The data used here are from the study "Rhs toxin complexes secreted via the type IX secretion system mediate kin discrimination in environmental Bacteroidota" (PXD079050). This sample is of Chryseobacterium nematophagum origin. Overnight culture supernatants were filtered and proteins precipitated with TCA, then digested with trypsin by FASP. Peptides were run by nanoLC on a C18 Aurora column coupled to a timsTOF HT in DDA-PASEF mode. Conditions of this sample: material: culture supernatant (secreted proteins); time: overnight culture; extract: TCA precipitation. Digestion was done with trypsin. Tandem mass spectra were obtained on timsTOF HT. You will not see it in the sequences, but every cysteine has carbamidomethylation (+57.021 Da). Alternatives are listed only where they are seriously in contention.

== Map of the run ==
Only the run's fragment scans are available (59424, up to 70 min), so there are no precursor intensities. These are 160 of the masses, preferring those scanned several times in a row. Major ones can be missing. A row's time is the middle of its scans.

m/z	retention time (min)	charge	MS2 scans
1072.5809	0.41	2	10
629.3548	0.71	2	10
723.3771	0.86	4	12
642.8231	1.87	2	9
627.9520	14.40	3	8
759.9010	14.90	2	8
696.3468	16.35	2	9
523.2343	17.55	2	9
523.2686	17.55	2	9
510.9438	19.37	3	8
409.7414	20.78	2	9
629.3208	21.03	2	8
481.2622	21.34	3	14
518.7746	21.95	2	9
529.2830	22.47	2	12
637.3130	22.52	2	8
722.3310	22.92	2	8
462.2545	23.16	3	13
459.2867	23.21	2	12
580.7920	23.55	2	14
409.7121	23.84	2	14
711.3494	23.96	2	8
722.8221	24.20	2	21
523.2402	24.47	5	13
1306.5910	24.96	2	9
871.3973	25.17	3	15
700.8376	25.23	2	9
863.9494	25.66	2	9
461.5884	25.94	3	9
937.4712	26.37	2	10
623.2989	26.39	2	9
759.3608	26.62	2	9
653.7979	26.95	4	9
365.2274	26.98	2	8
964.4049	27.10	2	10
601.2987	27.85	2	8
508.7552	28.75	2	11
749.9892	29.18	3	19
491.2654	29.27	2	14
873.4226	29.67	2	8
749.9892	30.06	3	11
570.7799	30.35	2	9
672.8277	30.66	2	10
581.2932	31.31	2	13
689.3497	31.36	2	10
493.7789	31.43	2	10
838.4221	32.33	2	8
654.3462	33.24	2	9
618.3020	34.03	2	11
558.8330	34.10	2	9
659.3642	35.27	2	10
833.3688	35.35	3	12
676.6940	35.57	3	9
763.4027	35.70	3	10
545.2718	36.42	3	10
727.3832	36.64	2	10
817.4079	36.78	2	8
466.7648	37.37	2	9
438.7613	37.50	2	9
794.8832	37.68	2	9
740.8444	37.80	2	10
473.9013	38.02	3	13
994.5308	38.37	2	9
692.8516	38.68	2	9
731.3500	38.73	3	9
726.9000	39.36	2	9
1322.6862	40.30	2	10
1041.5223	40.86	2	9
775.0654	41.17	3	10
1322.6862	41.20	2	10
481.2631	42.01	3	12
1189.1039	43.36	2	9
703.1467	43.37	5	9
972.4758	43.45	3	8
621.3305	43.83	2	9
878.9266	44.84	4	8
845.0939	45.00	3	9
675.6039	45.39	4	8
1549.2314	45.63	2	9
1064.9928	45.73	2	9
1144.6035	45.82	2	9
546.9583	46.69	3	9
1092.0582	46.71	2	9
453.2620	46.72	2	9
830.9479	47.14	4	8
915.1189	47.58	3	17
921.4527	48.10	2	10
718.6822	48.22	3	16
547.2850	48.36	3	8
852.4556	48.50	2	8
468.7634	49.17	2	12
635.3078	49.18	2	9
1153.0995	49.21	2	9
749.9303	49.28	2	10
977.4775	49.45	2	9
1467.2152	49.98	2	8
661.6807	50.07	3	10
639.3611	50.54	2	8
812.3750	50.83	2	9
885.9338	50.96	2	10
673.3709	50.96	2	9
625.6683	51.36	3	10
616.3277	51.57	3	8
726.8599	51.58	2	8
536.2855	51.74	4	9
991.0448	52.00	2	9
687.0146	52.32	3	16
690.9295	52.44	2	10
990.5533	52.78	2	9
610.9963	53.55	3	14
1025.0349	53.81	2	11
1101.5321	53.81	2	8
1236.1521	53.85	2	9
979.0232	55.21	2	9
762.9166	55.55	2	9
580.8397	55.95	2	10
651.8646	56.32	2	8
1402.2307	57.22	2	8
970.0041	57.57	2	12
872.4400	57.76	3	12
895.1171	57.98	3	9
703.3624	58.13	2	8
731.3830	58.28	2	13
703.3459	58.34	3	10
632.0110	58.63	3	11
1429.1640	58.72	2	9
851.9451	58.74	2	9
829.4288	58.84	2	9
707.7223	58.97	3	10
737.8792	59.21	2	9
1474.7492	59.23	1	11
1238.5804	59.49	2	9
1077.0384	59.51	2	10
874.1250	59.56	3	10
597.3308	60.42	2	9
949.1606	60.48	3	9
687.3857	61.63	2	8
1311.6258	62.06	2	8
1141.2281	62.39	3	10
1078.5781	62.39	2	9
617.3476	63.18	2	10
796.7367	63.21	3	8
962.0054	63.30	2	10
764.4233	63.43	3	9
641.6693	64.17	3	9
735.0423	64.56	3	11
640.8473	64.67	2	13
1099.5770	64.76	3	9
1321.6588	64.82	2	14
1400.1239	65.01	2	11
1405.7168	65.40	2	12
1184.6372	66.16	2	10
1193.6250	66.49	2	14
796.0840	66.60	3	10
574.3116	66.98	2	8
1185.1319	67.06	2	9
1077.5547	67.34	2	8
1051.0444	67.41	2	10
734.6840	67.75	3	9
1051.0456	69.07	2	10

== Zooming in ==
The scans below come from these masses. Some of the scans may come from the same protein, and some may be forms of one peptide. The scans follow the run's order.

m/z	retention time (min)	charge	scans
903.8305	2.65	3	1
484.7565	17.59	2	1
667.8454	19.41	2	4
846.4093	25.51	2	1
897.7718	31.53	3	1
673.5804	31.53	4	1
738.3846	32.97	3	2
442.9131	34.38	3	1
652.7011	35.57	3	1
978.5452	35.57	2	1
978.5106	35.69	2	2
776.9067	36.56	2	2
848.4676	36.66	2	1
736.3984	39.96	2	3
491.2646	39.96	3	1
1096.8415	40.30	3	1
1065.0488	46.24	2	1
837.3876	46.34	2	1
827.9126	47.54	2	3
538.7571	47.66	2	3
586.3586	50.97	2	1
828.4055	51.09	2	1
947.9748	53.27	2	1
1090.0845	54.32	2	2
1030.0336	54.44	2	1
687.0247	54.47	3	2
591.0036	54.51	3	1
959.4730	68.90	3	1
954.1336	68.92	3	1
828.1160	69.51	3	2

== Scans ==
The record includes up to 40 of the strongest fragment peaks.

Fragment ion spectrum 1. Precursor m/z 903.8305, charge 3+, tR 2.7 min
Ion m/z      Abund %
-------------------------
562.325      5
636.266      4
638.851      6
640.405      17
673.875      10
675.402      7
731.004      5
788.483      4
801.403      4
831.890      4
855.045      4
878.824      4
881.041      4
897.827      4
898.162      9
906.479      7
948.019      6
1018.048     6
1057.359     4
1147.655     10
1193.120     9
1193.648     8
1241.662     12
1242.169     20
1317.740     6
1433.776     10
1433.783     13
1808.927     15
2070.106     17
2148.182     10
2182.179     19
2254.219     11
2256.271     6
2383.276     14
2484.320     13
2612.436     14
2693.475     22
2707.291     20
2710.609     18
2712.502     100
Possible peptides:
1. VKVEAIGEAHIQASFNNIIISLTNK - 90%
Source protein: Small ribosomal subunit protein uS11 (rpsK, A0A3M7LEJ6)
Annotation: y5+ (562.325), b6+ (640.405), b13++ (673.875), y6+ (675.402), y7+ (788.483), parent-H2O+++ (897.827), parent-NH3+++ (898.162), b19++ (1018.048), b11+ (1147.655), y23++ (1241.662), y23++ isotope (1242.169), b14+ (1433.776), b17+ (1808.927), y19+ (2070.106), b20+ (2148.182), y21+ (2254.219), y22+ (2383.276)

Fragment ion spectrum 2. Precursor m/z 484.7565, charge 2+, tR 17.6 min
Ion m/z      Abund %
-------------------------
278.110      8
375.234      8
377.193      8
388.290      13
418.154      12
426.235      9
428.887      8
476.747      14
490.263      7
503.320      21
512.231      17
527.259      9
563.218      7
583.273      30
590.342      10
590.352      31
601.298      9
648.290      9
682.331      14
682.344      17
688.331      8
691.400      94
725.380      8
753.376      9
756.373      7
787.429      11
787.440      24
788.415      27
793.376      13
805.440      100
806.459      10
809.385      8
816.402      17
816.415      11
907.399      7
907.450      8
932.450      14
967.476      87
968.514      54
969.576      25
Possible peptides:
1. YNTSDLKK - 99%
Source protein: PorT family protein (D1632_06455, A0A3M7LB56)
Annotation: b2+ (278.110), y3+ (388.290), internal-NTSD (418.154), y4+ (503.320), b5-H2O+ (563.218), y5+ (590.352), y6+ (691.400), y7-H2O+ (787.429), y7-NH3+ (788.415), y7+ (805.440)

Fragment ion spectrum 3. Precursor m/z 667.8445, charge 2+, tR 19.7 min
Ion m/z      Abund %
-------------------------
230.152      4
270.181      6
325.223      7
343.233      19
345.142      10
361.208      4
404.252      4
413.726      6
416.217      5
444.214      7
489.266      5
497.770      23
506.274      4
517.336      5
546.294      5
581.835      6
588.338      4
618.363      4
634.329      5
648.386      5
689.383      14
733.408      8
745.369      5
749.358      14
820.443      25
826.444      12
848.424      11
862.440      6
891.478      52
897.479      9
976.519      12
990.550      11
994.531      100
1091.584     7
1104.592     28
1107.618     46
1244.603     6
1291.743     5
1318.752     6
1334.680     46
Possible peptides:
1. TENVASSELKEK - 99%
Source protein: PorT family protein (D1632_06455, A0A3M7LB56)
Annotation: b3+ (345.142), y3+ (404.252), a4+ (416.217), b4+ (444.214), y4+ (517.336), y6+ (733.408), y7+ (820.443), y8+ (891.478), y9+ (990.550), y10+ (1104.592), parent+ (1334.680)

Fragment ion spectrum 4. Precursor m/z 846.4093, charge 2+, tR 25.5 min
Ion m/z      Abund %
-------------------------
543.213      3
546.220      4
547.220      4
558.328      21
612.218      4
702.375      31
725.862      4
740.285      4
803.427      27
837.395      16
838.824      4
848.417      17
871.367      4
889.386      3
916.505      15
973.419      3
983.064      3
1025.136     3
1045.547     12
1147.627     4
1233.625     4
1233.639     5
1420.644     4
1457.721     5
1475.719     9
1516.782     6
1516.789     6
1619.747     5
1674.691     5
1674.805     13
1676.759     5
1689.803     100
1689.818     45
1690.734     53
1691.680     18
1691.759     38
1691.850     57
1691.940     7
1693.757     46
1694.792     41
Possible peptides:
1. TDQNSTELTGSPSNIK - 99%
Source protein: PorT family protein (D1632_06455, A0A3M7LB56)
Annotation: b5+ (546.220), y5+ (558.328), y7+ (702.375), y8+ (803.427), parent-H2O++ (837.395), b8-H2O+ (871.367), b8+ (889.386), y9+ (916.505), b9-NH3+ (973.419), y10+ (1045.547), y12+ (1233.639), y14-H2O+ (1457.721), y14+ (1475.719)

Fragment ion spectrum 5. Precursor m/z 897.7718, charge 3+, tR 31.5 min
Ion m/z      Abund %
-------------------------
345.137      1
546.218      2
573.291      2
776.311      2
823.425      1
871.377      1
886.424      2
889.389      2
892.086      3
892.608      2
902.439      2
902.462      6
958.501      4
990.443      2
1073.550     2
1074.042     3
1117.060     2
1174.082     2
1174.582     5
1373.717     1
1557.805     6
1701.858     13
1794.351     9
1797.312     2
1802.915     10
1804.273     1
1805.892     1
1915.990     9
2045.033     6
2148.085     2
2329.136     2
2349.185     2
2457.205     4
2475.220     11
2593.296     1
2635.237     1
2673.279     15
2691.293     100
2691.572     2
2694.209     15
Relative to scan 4, this peptide measures about 999.49 Da heavier. The peaks in common include that scan's b5+ and b8+. Moved by the same mass: that scan's y5+ to 1557.805 (y14+ here), y7+ to 1701.858 (y16+ here), y8+ to 1802.915 (y17+ here), y9+ to 1915.990 (y18+ here), y10+ to 2045.033 (y19+ here).
Possible peptides:
1. TDQNSTELTGSPSNIKEFGIHNSSK - 90%
Source protein: PorT family protein (D1632_06455, A0A3M7LB56)
Annotation: b3+ (345.137), b5+ (546.218), b7+ (776.311), b8-H2O+ (871.377), b8+ (889.389), parent-NH3+++ (892.086), y18++ (958.501), b9+ (990.443), y20++ (1073.550), y21++ (1117.060), y22++ (1174.082), y22++ isotope (1174.582), y12+ (1373.717), y14+ (1557.805), y16+ (1701.858), y17+ (1802.915), y18+ (1915.990), y19+ (2045.033), y22-H2O+ (2329.136), y23-H2O+ (2457.205), y23+ (2475.220), parent+ (2691.293)

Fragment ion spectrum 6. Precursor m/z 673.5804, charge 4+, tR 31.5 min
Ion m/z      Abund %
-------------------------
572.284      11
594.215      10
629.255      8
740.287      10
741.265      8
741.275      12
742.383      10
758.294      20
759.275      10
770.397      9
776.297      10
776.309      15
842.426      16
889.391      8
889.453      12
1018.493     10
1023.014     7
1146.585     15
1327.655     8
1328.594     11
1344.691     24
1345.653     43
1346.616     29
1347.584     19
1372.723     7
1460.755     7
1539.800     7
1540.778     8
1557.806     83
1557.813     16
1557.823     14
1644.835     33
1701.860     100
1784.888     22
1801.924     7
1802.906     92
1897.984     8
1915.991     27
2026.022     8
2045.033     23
The same neutral mass as scan 5, at another charge and at about the same time. The peaks in common include scan 5's b7+, b8+, y14+, y16+, y17+, y18+ and y19+.
Possible peptides:
1. TDQNSTELTGSPSNIKEFGIHNSSK - 99%
Source protein: PorT family protein (D1632_06455, A0A3M7LB56)
Annotation: y5+ (572.284), b6-H2O+ (629.255), y7+ (742.383), b7-H2O+ (758.294), b7-NH3+ (759.275), y14-H2O++ (770.397), b7+ (776.309), y16-H2O++ (842.426), b8+ (889.391), y8+ (889.453), y9+ (1018.493), y19++ (1023.014), y10+ (1146.585), y13+ (1460.755), y14-H2O+ (1539.800), y14-NH3+ (1540.778), y14+ (1557.806), y15+ (1644.835), y16+ (1701.860), y17-H2O+ (1784.888), y17+ (1802.906), y18-H2O+ (1897.984), y18+ (1915.991), y19+ (2045.033)

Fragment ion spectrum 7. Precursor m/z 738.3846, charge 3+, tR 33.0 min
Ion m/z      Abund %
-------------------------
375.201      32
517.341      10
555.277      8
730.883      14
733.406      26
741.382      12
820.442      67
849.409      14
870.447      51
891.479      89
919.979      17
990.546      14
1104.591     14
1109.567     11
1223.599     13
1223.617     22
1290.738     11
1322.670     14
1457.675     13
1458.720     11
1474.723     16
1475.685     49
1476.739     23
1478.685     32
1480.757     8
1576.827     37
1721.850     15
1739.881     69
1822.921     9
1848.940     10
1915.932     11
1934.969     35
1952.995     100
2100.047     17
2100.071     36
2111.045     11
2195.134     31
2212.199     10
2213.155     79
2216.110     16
Compared with scan 3, this peptide measures about 878.46 Da heavier. Recurring here: that scan's y4+, y6+, y7+, y8+, y9+ and y10+. Shifted by that mass: that scan's b3+ to 1223.599 (b10+ here), b4+ to 1322.670 (b11+ here).
Possible peptides:
1. LFNVYNKTENVASSELKEK - 99%
Source protein: PorT family protein (D1632_06455, A0A3M7LB56)
Annotation: b3+ (375.201), y4+ (517.341), b9++ (555.277), y6+ (733.406), y7+ (820.442), y15++ (870.447), y8+ (891.479), y16++ (919.979), y9+ (990.546), y10+ (1104.591), b9+ (1109.567), b10+ (1223.599), b11+ (1322.670), b13+ (1480.757), y14+ (1576.827), y15-H2O+ (1721.850), y15+ (1739.881), y17-H2O+ (1934.969), y17+ (1952.995), y18+ (2100.071), parent+ (2213.155)

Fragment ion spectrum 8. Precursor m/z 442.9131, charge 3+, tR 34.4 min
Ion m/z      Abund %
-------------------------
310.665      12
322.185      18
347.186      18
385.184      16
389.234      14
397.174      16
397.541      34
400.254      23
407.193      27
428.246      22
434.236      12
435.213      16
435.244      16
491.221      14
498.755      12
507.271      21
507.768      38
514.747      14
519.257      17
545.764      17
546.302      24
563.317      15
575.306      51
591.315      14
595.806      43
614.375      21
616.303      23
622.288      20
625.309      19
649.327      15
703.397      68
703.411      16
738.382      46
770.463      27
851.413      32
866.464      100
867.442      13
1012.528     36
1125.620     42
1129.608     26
Possible peptides:
1. SIIFYKDAIEK - 99%
Source protein: Peptide methionine sulfoxide reductase MsrA (msrA, A0A3M7LF26)
Annotation: internal-YKD (407.193), b7++ (434.236), y8-NH3++ (498.755), y8++ (507.271), y5+ (575.306), y6+ (703.397), y7+ (866.464)

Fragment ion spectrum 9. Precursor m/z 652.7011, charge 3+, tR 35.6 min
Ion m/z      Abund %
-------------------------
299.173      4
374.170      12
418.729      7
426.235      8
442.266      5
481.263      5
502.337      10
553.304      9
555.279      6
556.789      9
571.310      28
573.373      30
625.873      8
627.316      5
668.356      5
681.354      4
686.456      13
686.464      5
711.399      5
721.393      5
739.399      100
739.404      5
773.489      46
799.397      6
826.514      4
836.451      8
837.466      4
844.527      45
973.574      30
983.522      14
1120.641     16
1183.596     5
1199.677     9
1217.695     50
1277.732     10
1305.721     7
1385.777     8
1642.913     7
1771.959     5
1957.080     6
Possible peptides:
1. ALEKEPAPFEASIANLKK - 99%
Source protein: Insulinase family protein (D1632_17965, A0A3M7L9G8)
Annotation: internal-IAN (299.173), internal-PFE (374.170), b8++ (418.729), internal-KEPA (426.235), b4+ (442.266), y4+ (502.337), b5-H2O+ (553.304), b10++ (556.789), b5+ (571.310), y5+ (573.373), b12-NH3++ (627.316), b6+ (668.356), y6+ (686.456), b7-H2O+ (721.393), b7+ (739.399), y7+ (773.489), y8-H2O+ (826.514), b8+ (836.451), y8+ (844.527), y9+ (973.574), b9+ (983.522), y10+ (1120.641), b11+ (1183.596), y11-H2O+ (1199.677), y11+ (1217.695), y13+ (1385.777), y15+ (1642.913), y16+ (1771.959)

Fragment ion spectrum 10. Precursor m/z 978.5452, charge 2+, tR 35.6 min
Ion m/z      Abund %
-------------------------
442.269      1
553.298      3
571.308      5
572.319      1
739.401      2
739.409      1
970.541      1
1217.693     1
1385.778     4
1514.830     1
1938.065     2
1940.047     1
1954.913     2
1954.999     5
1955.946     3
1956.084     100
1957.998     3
Same neutral mass as scan 9, at another charge and at about the same time. Recurring here: that scan's b4+, b5+, b7+, y11+ and y13+.
Possible peptides:
1. ALEKEPAPFEASIANLKK - 60%
Source protein: Insulinase family protein (D1632_17965, A0A3M7L9G8), if the peptide is right
Annotation: b4+ (442.269), b5-H2O+ (553.298), b5+ (571.308), b7+ (739.401), y11+ (1217.693), y13+ (1385.778), y14+ (1514.830), parent+ (1956.084)

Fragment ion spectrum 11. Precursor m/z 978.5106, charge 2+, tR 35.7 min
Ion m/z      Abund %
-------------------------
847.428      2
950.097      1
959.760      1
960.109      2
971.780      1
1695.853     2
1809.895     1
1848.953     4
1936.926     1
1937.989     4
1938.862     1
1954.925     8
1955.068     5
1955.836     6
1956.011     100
Possible peptides:
1. LFNVYNKTENVASSELK - 60%
Source protein: PorT family protein (D1632_06455, A0A3M7LB56), if the peptide is right
Annotation: y15+ (1695.853), b16+ (1809.895), parent+ (1956.011)

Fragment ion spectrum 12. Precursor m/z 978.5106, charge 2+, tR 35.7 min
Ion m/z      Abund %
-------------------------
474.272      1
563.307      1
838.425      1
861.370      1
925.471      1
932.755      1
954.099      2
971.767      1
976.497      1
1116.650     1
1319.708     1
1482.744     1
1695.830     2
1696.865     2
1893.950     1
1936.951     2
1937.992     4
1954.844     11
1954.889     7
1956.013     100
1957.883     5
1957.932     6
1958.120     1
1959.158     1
Possible peptides:
1. LFNVYNKTENVASSELK - 90%
Source protein: PorT family protein (D1632_06455, A0A3M7LB56)
Annotation: b4+ (474.272), y5+ (563.307), y9+ (976.497), y13+ (1482.744), parent+ (1956.013)

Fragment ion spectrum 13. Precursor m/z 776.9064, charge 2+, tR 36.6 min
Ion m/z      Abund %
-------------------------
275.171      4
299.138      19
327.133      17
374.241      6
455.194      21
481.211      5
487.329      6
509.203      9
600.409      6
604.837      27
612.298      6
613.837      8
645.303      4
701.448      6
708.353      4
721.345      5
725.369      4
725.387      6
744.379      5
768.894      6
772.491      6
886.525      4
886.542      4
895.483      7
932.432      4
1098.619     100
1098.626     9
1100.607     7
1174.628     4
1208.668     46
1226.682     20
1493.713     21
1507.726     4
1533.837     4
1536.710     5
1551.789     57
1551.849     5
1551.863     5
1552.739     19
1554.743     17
Possible peptides:
1. YYQPDNATLIVAGK - 99%
Source protein: Insulinase family protein (D1632_17965, A0A3M7L9G8)
Annotation: y3+ (275.171), a2+ (299.138), b2+ (327.133), y4+ (374.241), b3+ (455.194), y5+ (487.329), y6+ (600.409), y12-H2O++ (604.837), internal-PDNATL (612.298), y12++ (613.837), y7+ (701.448), y8+ (772.491), y9+ (886.542), y11+ (1098.619), y12-H2O+ (1208.668), y12+ (1226.682)

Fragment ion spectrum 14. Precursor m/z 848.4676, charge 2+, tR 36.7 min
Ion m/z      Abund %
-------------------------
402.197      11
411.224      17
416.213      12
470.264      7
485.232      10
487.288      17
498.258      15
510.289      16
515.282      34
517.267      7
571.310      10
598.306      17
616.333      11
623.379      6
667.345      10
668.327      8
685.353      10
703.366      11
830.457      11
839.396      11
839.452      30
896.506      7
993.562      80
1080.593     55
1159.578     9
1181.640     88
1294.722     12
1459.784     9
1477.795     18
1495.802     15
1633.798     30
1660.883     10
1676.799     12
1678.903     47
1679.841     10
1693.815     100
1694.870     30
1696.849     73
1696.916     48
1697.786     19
Possible peptides:
1. VTSNLTSPTTAIVYTK - 99%
Source protein: YD repeat-containing protein (D1632_03155, A0A3M7LHF2)
Annotation: b4+ (402.197), y3+ (411.224), internal-TSNL (416.213), a5+ (487.288), b5-NH3+ (498.258), y4+ (510.289), b5+ (515.282), b6+ (616.333), y5+ (623.379), b7-H2O+ (685.353), b7+ (703.366), parent-H2O++ (839.452), y8+ (896.506), y9+ (993.562), y10+ (1080.593), y11+ (1181.640), y12+ (1294.722), y14-H2O+ (1477.795), y14+ (1495.802)

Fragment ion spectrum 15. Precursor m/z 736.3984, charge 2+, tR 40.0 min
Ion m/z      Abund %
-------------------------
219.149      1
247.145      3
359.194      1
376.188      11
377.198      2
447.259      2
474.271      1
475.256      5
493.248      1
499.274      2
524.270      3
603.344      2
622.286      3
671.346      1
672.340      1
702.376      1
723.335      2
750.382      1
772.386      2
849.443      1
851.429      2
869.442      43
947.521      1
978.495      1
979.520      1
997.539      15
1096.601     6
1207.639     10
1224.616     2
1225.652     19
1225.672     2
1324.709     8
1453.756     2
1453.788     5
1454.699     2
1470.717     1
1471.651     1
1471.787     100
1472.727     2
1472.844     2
Possible peptides:
1. FVEVKPTFFETK - 99%
Source protein: Insulinase family protein (D1632_17965, A0A3M7L9G8)
Annotation: a2+ (219.149), b2+ (247.145), y3-H2O+ (359.194), b3+ (376.188), y3+ (377.198), a4+ (447.259), internal-KPTF (474.271), b4+ (475.256), internal-PTFF (493.248), y8++ (499.274), y4+ (524.270), b5+ (603.344), internal-PTFFE (622.286), y5+ (671.346), internal-PTFFET (723.335), y6+ (772.386), y7-H2O+ (851.429), y7+ (869.442), y8-H2O+ (979.520), y8+ (997.539), y9+ (1096.601), y10-H2O+ (1207.639), b10+ (1224.616), y10+ (1225.652), y11+ (1324.709), parent+ (1471.787)

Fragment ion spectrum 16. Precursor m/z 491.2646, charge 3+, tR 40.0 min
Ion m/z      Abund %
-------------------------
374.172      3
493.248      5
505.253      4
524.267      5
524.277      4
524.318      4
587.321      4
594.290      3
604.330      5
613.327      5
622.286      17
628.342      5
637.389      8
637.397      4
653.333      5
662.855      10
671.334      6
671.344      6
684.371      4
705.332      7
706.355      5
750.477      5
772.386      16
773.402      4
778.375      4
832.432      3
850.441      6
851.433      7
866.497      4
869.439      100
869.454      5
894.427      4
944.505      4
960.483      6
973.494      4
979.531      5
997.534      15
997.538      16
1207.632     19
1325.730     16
The same neutral mass as scan 15, at another charge and at about the same time. Recurring here: that scan's y4+, y5+, y6+, y7+ and y8+.
Possible peptides:
1. FVEVKPTFFETK - 99%
Source protein: Insulinase family protein (D1632_17965, A0A3M7L9G8)
Annotation: internal-PTFF (493.248), y4+ (524.267), y10++ (613.327), internal-PTFFE (622.286), y5-H2O+ (653.333), y11++ (662.855), y5+ (671.344), y6+ (772.386), y7-H2O+ (851.433), y7+ (869.439), y8-H2O+ (979.531), y8+ (997.534), y10-H2O+ (1207.632)

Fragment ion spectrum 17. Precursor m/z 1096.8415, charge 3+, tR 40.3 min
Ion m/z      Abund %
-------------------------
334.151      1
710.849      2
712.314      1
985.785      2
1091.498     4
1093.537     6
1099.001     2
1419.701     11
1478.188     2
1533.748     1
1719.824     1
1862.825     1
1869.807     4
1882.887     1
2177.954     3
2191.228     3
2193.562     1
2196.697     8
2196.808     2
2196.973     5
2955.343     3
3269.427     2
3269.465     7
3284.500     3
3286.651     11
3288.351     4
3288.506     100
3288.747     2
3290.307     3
Possible peptides:
1. FWPAEQYHQGYYNANPTQPYCSSVVGPK - 60%
Source protein: Peptide methionine sulfoxide reductase MsrA (msrA, A0A3M7LF26), if the peptide is right
Annotation: b2+ (334.151), y26+++ (985.785), y10+ (1093.537), y13+ (1419.701), y26++ (1478.188), y14+ (1533.748), b15+ (1869.807), b18-H2O+ (2177.954), y26+ (2955.343), parent+ (3288.506)

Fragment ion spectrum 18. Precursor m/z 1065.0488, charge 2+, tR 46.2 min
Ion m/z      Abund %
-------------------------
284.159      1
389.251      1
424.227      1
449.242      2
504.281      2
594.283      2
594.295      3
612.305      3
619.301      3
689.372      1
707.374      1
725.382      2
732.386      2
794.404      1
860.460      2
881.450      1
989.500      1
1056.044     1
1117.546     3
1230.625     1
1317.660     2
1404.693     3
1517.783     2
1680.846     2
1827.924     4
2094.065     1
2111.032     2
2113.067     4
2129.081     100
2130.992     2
Possible peptides:
1. TSIFYISSLQEQIDDNKK - 99%
Source protein: Insulinase family protein (D1632_17965, A0A3M7L9G8)
Annotation: b3-H2O+ (284.159), y3+ (389.251), internal-IFY (424.227), b4+ (449.242), y4+ (504.281), b5-H2O+ (594.295), b5+ (612.305), y5+ (619.301), b6-H2O+ (707.374), b6+ (725.382), y6+ (732.386), b7-H2O+ (794.404), y7+ (860.460), b8-H2O+ (881.450), y8+ (989.500), parent-H2O++ (1056.044), y9+ (1117.546), y10+ (1230.625), y11+ (1317.660), y12+ (1404.693), y13+ (1517.783), y14+ (1680.846), y15+ (1827.924), parent+ (2129.081)

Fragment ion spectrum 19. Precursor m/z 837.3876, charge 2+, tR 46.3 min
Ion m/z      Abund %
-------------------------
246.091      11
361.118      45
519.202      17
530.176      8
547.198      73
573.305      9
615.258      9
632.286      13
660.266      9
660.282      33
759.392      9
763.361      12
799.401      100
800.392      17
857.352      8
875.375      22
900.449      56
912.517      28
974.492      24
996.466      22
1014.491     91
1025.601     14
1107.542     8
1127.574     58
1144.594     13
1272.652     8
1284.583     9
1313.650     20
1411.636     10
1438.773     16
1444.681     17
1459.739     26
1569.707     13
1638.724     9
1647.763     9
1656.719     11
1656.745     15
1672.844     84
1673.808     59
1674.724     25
Possible peptides:
1. NMDWINTPTGFSYK - 90%
Source protein: PorT family protein (D1632_06455, A0A3M7LB56)
Annotation: b2+ (246.091), b3+ (361.118), a4+ (519.202), b4-NH3+ (530.176), b4+ (547.198), a5+ (632.286), b5+ (660.282), y7+ (799.401), b7+ (875.375), y8+ (900.449), y9+ (1014.491), y10+ (1127.574), y11+ (1313.650)

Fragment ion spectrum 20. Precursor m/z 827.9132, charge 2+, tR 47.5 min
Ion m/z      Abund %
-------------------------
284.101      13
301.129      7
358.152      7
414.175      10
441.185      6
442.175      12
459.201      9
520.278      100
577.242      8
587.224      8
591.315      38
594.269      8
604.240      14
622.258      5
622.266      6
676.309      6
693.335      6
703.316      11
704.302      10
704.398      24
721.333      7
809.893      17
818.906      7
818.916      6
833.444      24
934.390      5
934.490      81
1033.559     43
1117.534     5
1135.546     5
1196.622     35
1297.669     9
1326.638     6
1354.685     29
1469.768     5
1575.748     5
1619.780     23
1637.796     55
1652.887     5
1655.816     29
Possible peptides:
1. WNGTYVTELAPFEK - 99%
Source protein: Peptide methionine sulfoxide reductase MsrA (msrA, A0A3M7LF26)
Annotation: b2-NH3+ (284.101), b2+ (301.129), b3+ (358.152), b4-H2O+ (441.185), b4-NH3+ (442.175), b4+ (459.201), y4+ (520.278), y5+ (591.315), a5+ (594.269), b5+ (622.258), a6+ (693.335), b6-H2O+ (703.316), b6-NH3+ (704.302), y6+ (704.398), b6+ (721.333), parent-H2O++ (818.906), y7+ (833.444), b8-NH3+ (934.390), y8+ (934.490), y9+ (1033.559), b10-H2O+ (1117.534), b10+ (1135.546), y10+ (1196.622), y11+ (1297.669), y12+ (1354.685)

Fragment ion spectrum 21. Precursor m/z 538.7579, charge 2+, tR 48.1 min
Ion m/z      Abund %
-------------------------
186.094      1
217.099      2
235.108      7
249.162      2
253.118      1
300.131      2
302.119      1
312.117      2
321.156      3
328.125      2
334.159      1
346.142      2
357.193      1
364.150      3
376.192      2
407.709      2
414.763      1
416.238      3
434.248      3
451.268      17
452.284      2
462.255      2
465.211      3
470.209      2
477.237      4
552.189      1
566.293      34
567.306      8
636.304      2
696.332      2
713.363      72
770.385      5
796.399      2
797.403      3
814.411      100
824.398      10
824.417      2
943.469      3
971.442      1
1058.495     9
Possible peptides: unknown

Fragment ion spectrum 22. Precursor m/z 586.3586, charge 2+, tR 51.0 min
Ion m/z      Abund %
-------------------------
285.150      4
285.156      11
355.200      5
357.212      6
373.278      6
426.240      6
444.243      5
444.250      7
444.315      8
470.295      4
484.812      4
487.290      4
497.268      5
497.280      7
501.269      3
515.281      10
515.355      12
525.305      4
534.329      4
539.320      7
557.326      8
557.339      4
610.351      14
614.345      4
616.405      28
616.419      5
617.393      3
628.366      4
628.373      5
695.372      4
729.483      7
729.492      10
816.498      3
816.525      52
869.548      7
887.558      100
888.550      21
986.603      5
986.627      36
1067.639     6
Possible peptides:
1. NAVASITAALLK - 99%
Source protein: Insulinase family protein (D1632_17965, A0A3M7L9G8)
Annotation: b3+ (285.156), internal-ITAA (357.212), y3+ (373.278), y4+ (444.315), y10-H2O++ (484.812), y5+ (515.355), y6+ (616.405), y7+ (729.483), y8+ (816.525), y9-H2O+ (869.548), y9+ (887.558), y10+ (986.627)

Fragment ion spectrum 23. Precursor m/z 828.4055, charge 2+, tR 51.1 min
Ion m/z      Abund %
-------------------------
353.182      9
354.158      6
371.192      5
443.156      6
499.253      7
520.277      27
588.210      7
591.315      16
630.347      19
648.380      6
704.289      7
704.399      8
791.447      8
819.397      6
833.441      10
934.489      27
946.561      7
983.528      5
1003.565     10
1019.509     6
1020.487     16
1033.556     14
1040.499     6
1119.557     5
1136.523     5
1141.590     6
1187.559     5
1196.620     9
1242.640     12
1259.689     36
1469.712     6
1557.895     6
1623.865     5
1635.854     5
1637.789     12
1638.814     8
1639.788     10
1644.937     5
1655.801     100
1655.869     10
Compared with scan 20, this peptide measures about 0.98 Da heavier. Shared peaks include that scan's y4+, y5+, y6+, y7+, y8+, y9+ and y10+. Moved by the same mass: that scan's b10+ to 1136.523.
Possible peptides:
1. WN[+0.9840]GTYVTELAPFEK - 98%
Source protein: Peptide methionine sulfoxide reductase MsrA (msrA, A0A3M7LF26)
Annotation: b4-NH3+ (443.156), y4+ (520.277), y5+ (591.315), y6+ (704.399), parent-H2O++ (819.397), y7+ (833.441), y8+ (934.489), y9+ (1033.556), b10+ (1136.523), y10+ (1196.620), y13+ (1469.712), parent+ (1655.801)

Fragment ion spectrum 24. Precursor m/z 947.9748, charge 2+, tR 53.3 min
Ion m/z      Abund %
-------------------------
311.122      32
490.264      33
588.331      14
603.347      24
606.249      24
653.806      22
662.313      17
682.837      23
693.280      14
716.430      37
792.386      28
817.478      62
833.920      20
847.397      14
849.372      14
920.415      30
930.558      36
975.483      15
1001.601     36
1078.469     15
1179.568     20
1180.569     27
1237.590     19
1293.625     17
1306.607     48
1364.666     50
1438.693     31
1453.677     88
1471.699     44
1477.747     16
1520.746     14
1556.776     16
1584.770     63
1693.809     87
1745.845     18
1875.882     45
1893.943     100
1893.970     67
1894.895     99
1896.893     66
Possible peptides:
1. DLFSDDSNALTLINQTK - 99%
Source protein: PorT family protein (D1632_06455, A0A3M7LB56)
Annotation: y4+ (490.264), y5+ (603.347), b6+ (693.280), y6+ (716.430), y7+ (817.478), y15++ (833.920), y8+ (930.558), y9+ (1001.601), b10+ (1078.469)

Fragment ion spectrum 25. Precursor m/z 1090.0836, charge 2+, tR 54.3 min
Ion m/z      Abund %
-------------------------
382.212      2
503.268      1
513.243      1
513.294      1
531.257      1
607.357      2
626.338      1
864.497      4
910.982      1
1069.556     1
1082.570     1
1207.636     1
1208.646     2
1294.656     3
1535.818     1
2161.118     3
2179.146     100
Possible peptides:
1. MINATILQSDLDKEFSVVR - 90%
Source protein: Insulinase family protein (D1632_17965, A0A3M7L9G8)
Annotation: a5+ (503.268), b5-H2O+ (513.243), b5+ (531.257), y5+ (607.357), b6-H2O+ (626.338), y7+ (864.497), y16++ (910.982), b10-H2O+ (1069.556), y10+ (1207.636), y10+ isotope (1208.646), y11+ (1294.656), y13+ (1535.818), parent+ (2179.146)

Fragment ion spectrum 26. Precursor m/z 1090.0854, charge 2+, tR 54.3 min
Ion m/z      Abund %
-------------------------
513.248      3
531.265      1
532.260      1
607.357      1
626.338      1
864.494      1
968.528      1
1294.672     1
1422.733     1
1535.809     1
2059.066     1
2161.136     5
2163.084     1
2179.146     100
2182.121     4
Same precursor as scan 25 and at about the same time. Recurring here: scan 25's b5+, y5+, y7+, y11+ and y13+.
Possible peptides:
1. MINATILQSDLDKEFSVVR - 90%
Source protein: Insulinase family protein (D1632_17965, A0A3M7L9G8)
Annotation: b5-H2O+ (513.248), b5+ (531.265), y5+ (607.357), b6-H2O+ (626.338), y7+ (864.494), y11+ (1294.672), y12+ (1422.733), y13+ (1535.809), parent+ (2179.146)

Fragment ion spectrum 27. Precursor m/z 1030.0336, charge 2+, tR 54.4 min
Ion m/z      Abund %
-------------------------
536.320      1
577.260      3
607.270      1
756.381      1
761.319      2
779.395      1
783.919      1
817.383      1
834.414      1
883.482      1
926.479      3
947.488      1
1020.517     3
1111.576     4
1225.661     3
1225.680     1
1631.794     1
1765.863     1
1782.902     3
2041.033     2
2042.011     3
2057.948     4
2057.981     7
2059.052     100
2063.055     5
Possible peptides:
1. YLSENNIISVFAGDFNKK - 90%
Source protein: Insulinase family protein (D1632_17965, A0A3M7L9G8)
Annotation: y4+ (536.320), b5+ (607.270), y7+ (779.395), y14++ (783.919), b7-NH3+ (817.383), b7+ (834.414), y8+ (926.479), b8+ (947.488), y11+ (1225.661), y16-NH3+ (1765.863), y16+ (1782.902), parent+ (2059.052)

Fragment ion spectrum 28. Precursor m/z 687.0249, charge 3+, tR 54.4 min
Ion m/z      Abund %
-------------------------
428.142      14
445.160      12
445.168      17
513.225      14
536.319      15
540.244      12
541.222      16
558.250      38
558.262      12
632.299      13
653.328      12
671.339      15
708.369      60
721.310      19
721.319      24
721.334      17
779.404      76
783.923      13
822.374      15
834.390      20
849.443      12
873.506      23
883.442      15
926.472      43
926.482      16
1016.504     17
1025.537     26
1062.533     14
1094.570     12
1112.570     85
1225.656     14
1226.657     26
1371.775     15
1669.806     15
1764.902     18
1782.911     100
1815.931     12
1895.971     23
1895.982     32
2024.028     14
Same neutral mass as scan 27, at another charge and at about the same time. Recurring here: that scan's y4+, y7+, y8+, y11+, y14++ and y16+.
Possible peptides:
1. YLSENNIISVFAGDFNKK - 99%
Source protein: Insulinase family protein (D1632_17965, A0A3M7L9G8)
Annotation: internal-SENN (445.168), y4+ (536.319), y6+ (708.369), b6+ (721.319), y7+ (779.404), y14++ (783.923), b7+ (834.390), y16-NH3++ (883.442), y8+ (926.472), b9-H2O+ (1016.504), y9+ (1025.537), y10-H2O+ (1094.570), y10+ (1112.570), y11+ (1225.656), y16-H2O+ (1764.902), y16+ (1782.911), y17+ (1895.982)

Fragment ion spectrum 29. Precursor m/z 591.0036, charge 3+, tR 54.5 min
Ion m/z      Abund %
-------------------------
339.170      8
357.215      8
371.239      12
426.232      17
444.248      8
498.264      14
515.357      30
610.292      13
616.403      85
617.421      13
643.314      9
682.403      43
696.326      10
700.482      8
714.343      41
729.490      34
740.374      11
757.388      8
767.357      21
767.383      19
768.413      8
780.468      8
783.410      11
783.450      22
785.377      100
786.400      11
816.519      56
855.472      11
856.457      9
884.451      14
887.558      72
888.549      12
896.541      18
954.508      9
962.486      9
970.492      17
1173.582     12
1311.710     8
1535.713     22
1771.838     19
Compared with scan 22, the neutral mass is about 599.29 Da heavier. The peaks in common include that scan's y5+, y6+, y7+, y8+ and y9+. Moved by the same mass: that scan's b3+ to 884.451 (b8+ here).
Possible peptides:
1. DLQDKNAVASITAALLK - 90%
Source protein: Insulinase family protein (D1632_17965, A0A3M7L9G8)
Annotation: b3-H2O+ (339.170), internal-ITAA (357.215), y5+ (515.357), y6+ (616.403), b6-H2O+ (696.326), b6+ (714.343), y7+ (729.490), a7+ (757.388), b7+ (785.377), y8+ (816.519), a8+ (856.457), b8+ (884.451), y9+ (887.558)

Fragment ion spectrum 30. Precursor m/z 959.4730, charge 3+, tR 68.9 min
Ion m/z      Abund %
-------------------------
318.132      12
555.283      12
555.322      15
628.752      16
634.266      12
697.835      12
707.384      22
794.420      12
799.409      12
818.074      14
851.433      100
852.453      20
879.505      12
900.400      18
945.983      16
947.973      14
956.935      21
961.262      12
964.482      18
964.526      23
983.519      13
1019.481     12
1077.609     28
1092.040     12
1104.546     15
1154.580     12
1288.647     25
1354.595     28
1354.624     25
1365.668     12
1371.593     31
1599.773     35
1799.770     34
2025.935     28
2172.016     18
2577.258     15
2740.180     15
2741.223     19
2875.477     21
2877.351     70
Possible peptides:
1. M[+15.9949]AQDHPDYPALVMANEILGSGGFLSAR - 50%
2. MAQDHPDYPALVM[+15.9949]ANEILGSGGFLSAR - 10%
Source protein: Insulinase family protein (D1632_17965, A0A3M7L9G8), if the peptide is right
Annotation for the first candidate: y7+ (707.384), y8+ (794.420), y9+ (851.433), b16++ (900.400), b17++ (956.935), y10+ (964.526), y11+ (1077.609), b12+ (1354.624), b16+ (1799.770), b18+ (2025.935)

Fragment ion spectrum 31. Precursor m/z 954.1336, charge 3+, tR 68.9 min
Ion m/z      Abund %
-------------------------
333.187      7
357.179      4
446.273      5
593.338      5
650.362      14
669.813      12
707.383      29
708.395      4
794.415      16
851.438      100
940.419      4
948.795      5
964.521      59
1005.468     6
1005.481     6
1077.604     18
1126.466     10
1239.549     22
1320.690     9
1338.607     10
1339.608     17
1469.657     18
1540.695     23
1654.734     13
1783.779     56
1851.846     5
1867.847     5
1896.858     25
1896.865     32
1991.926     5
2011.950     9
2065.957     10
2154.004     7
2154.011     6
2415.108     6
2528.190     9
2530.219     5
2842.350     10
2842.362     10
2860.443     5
Possible peptides:
1. MAQDHPDYPALVMANEILGSGGFLSAR - 99%
Source protein: Insulinase family protein (D1632_17965, A0A3M7L9G8)
Annotation: y3+ (333.187), internal-NEI (357.179), y4+ (446.273), y5+ (593.338), y6+ (650.362), b12++ (669.813), y7+ (707.383), y8+ (794.415), y9+ (851.438), b17-NH3++ (940.419), y10+ (964.521), b18++ (1005.481), y11+ (1077.604), b10+ (1126.466), b11+ (1239.549), y13+ (1320.690), b12+ (1338.607), b12+ isotope (1339.608), b13+ (1469.657), b14+ (1540.695), b15+ (1654.734), b16+ (1783.779), b17+ (1896.865), b18-H2O+ (1991.926), b20+ (2154.004), b23+ (2415.108), b24+ (2528.190), y24+ (2530.219)

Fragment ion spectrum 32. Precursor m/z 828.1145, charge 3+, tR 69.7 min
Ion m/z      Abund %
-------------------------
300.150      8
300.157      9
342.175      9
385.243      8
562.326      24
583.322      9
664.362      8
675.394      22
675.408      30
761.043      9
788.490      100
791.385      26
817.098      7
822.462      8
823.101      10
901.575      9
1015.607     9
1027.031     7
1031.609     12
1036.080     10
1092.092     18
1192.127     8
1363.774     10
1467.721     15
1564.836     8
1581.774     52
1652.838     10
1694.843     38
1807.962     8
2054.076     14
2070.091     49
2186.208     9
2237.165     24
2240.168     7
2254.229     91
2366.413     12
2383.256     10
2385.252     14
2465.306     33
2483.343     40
Against scan 1, this peptide measures about 227.15 Da lighter. Shared peaks include scan 1's y5+, y6+, y7+, y19+, y21+ and y22+. Moved by the same mass: scan 1's b17+ to 1581.774 (b15+ here).
Possible peptides:
1. VEAIGEAHIQASFNNIIISLTNK - 90%
Source protein: Small ribosomal subunit protein uS11 (rpsK, A0A3M7LEJ6)
Annotation: b3+ (300.157), y5+ (562.326), y6+ (675.408), y7+ (788.490), b15++ (791.385), y8+ (901.575), y9+ (1015.607), y19-NH3++ (1027.031), y20++ (1092.092), y22++ (1192.127), y12+ (1363.774), b14+ (1467.721), b15+ (1581.774), b16+ (1694.843), b17+ (1807.962), y19+ (2070.091), y21-NH3+ (2237.165), y21+ (2254.229), y22+ (2383.256)

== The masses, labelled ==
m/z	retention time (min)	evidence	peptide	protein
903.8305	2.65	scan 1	VKVEAIGEAHIQASFNNIIISLTNK	rpsK
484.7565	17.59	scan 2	YNTSDLKK	PorT family protein (A0A3M7LB56)
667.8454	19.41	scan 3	TENVASSELKEK	PorT family protein (A0A3M7LB56)
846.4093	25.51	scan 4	TDQNSTELTGSPSNIK	PorT family protein (A0A3M7LB56)
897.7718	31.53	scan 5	TDQNSTELTGSPSNIKEFGIHNSSK	PorT family protein (A0A3M7LB56)
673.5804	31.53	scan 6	TDQNSTELTGSPSNIKEFGIHNSSK	PorT family protein (A0A3M7LB56)
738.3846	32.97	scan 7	LFNVYNKTENVASSELKEK	PorT family protein (A0A3M7LB56)
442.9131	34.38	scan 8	SIIFYKDAIEK	msrA
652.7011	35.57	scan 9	ALEKEPAPFEASIANLKK	Insulinase family protein (A0A3M7L9G8)
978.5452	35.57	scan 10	ALEKEPAPFEASIANLKK (uncertain)	Insulinase family protein (A0A3M7L9G8), if the peptide is right
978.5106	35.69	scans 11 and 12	LFNVYNKTENVASSELK	PorT family protein (A0A3M7LB56)
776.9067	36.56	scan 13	YYQPDNATLIVAGK	Insulinase family protein (A0A3M7L9G8)
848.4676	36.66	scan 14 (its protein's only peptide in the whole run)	VTSNLTSPTTAIVYTK	YD repeat-containing protein (A0A3M7LHF2) (rests on one peptide)
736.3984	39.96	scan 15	FVEVKPTFFETK	Insulinase family protein (A0A3M7L9G8)
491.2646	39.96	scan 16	FVEVKPTFFETK	Insulinase family protein (A0A3M7L9G8)
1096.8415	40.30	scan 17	FWPAEQYHQGYYNANPTQPYCSSVVGPK (uncertain)	msrA, if the peptide is right
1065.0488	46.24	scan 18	TSIFYISSLQEQIDDNKK	Insulinase family protein (A0A3M7L9G8)
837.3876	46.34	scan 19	NMDWINTPTGFSYK	PorT family protein (A0A3M7LB56)
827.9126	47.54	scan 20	WNGTYVTELAPFEK	msrA
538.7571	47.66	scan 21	unlabelled	-
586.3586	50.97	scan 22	NAVASITAALLK	Insulinase family protein (A0A3M7L9G8)
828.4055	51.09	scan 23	WN[+0.9840]GTYVTELAPFEK	msrA
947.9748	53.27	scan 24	DLFSDDSNALTLINQTK	PorT family protein (A0A3M7LB56)
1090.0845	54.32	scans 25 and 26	MINATILQSDLDKEFSVVR	Insulinase family protein (A0A3M7L9G8)
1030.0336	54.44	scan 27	YLSENNIISVFAGDFNKK	Insulinase family protein (A0A3M7L9G8)
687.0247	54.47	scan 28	YLSENNIISVFAGDFNKK	Insulinase family protein (A0A3M7L9G8)
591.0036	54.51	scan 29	DLQDKNAVASITAALLK	Insulinase family protein (A0A3M7L9G8)
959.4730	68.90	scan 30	M[+15.9949]AQDHPDYPALVMANEILGSGGFLSAR (uncertain)	Insulinase family protein (A0A3M7L9G8), if the peptide is right
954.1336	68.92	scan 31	MAQDHPDYPALVMANEILGSGGFLSAR	Insulinase family protein (A0A3M7L9G8)
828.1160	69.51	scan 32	VEAIGEAHIQASFNNIIISLTNK	rpsK

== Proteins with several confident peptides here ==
- Scans 1 and 32: 2 peptides of Small ribosomal subunit protein uS11 (rpsK, A0A3M7LEJ6). These scans cover residues 13-37 of its 129 residues.
- Scans 2, 3, 4, 5, 6, 7, 12, 19 and 24: 8 peptides of PorT family protein (D1632_06455, A0A3M7LB56). These scans cover residues 41-79 and 171-214 of its 406 residues. Scan 11 may belong here too.
- Scans 8, 20 and 23: 2 peptides of Peptide methionine sulfoxide reductase MsrA (msrA, A0A3M7LF26). These scans cover residues 100-110 and 126-139 of its 185 residues. Scan 17 may belong here too.
- Scans 9, 13, 15, 16, 18, 22, 25, 26, 27, 28, 29 and 31: 9 peptides of Insulinase family protein (D1632_17965, A0A3M7L9G8). These scans cover residues 141-159, 213-226, 471-488, 526-542, 641-658, 707-718, 742-768 and 893-910 of its 910 residues. Scans 10 and 30 may belong here too.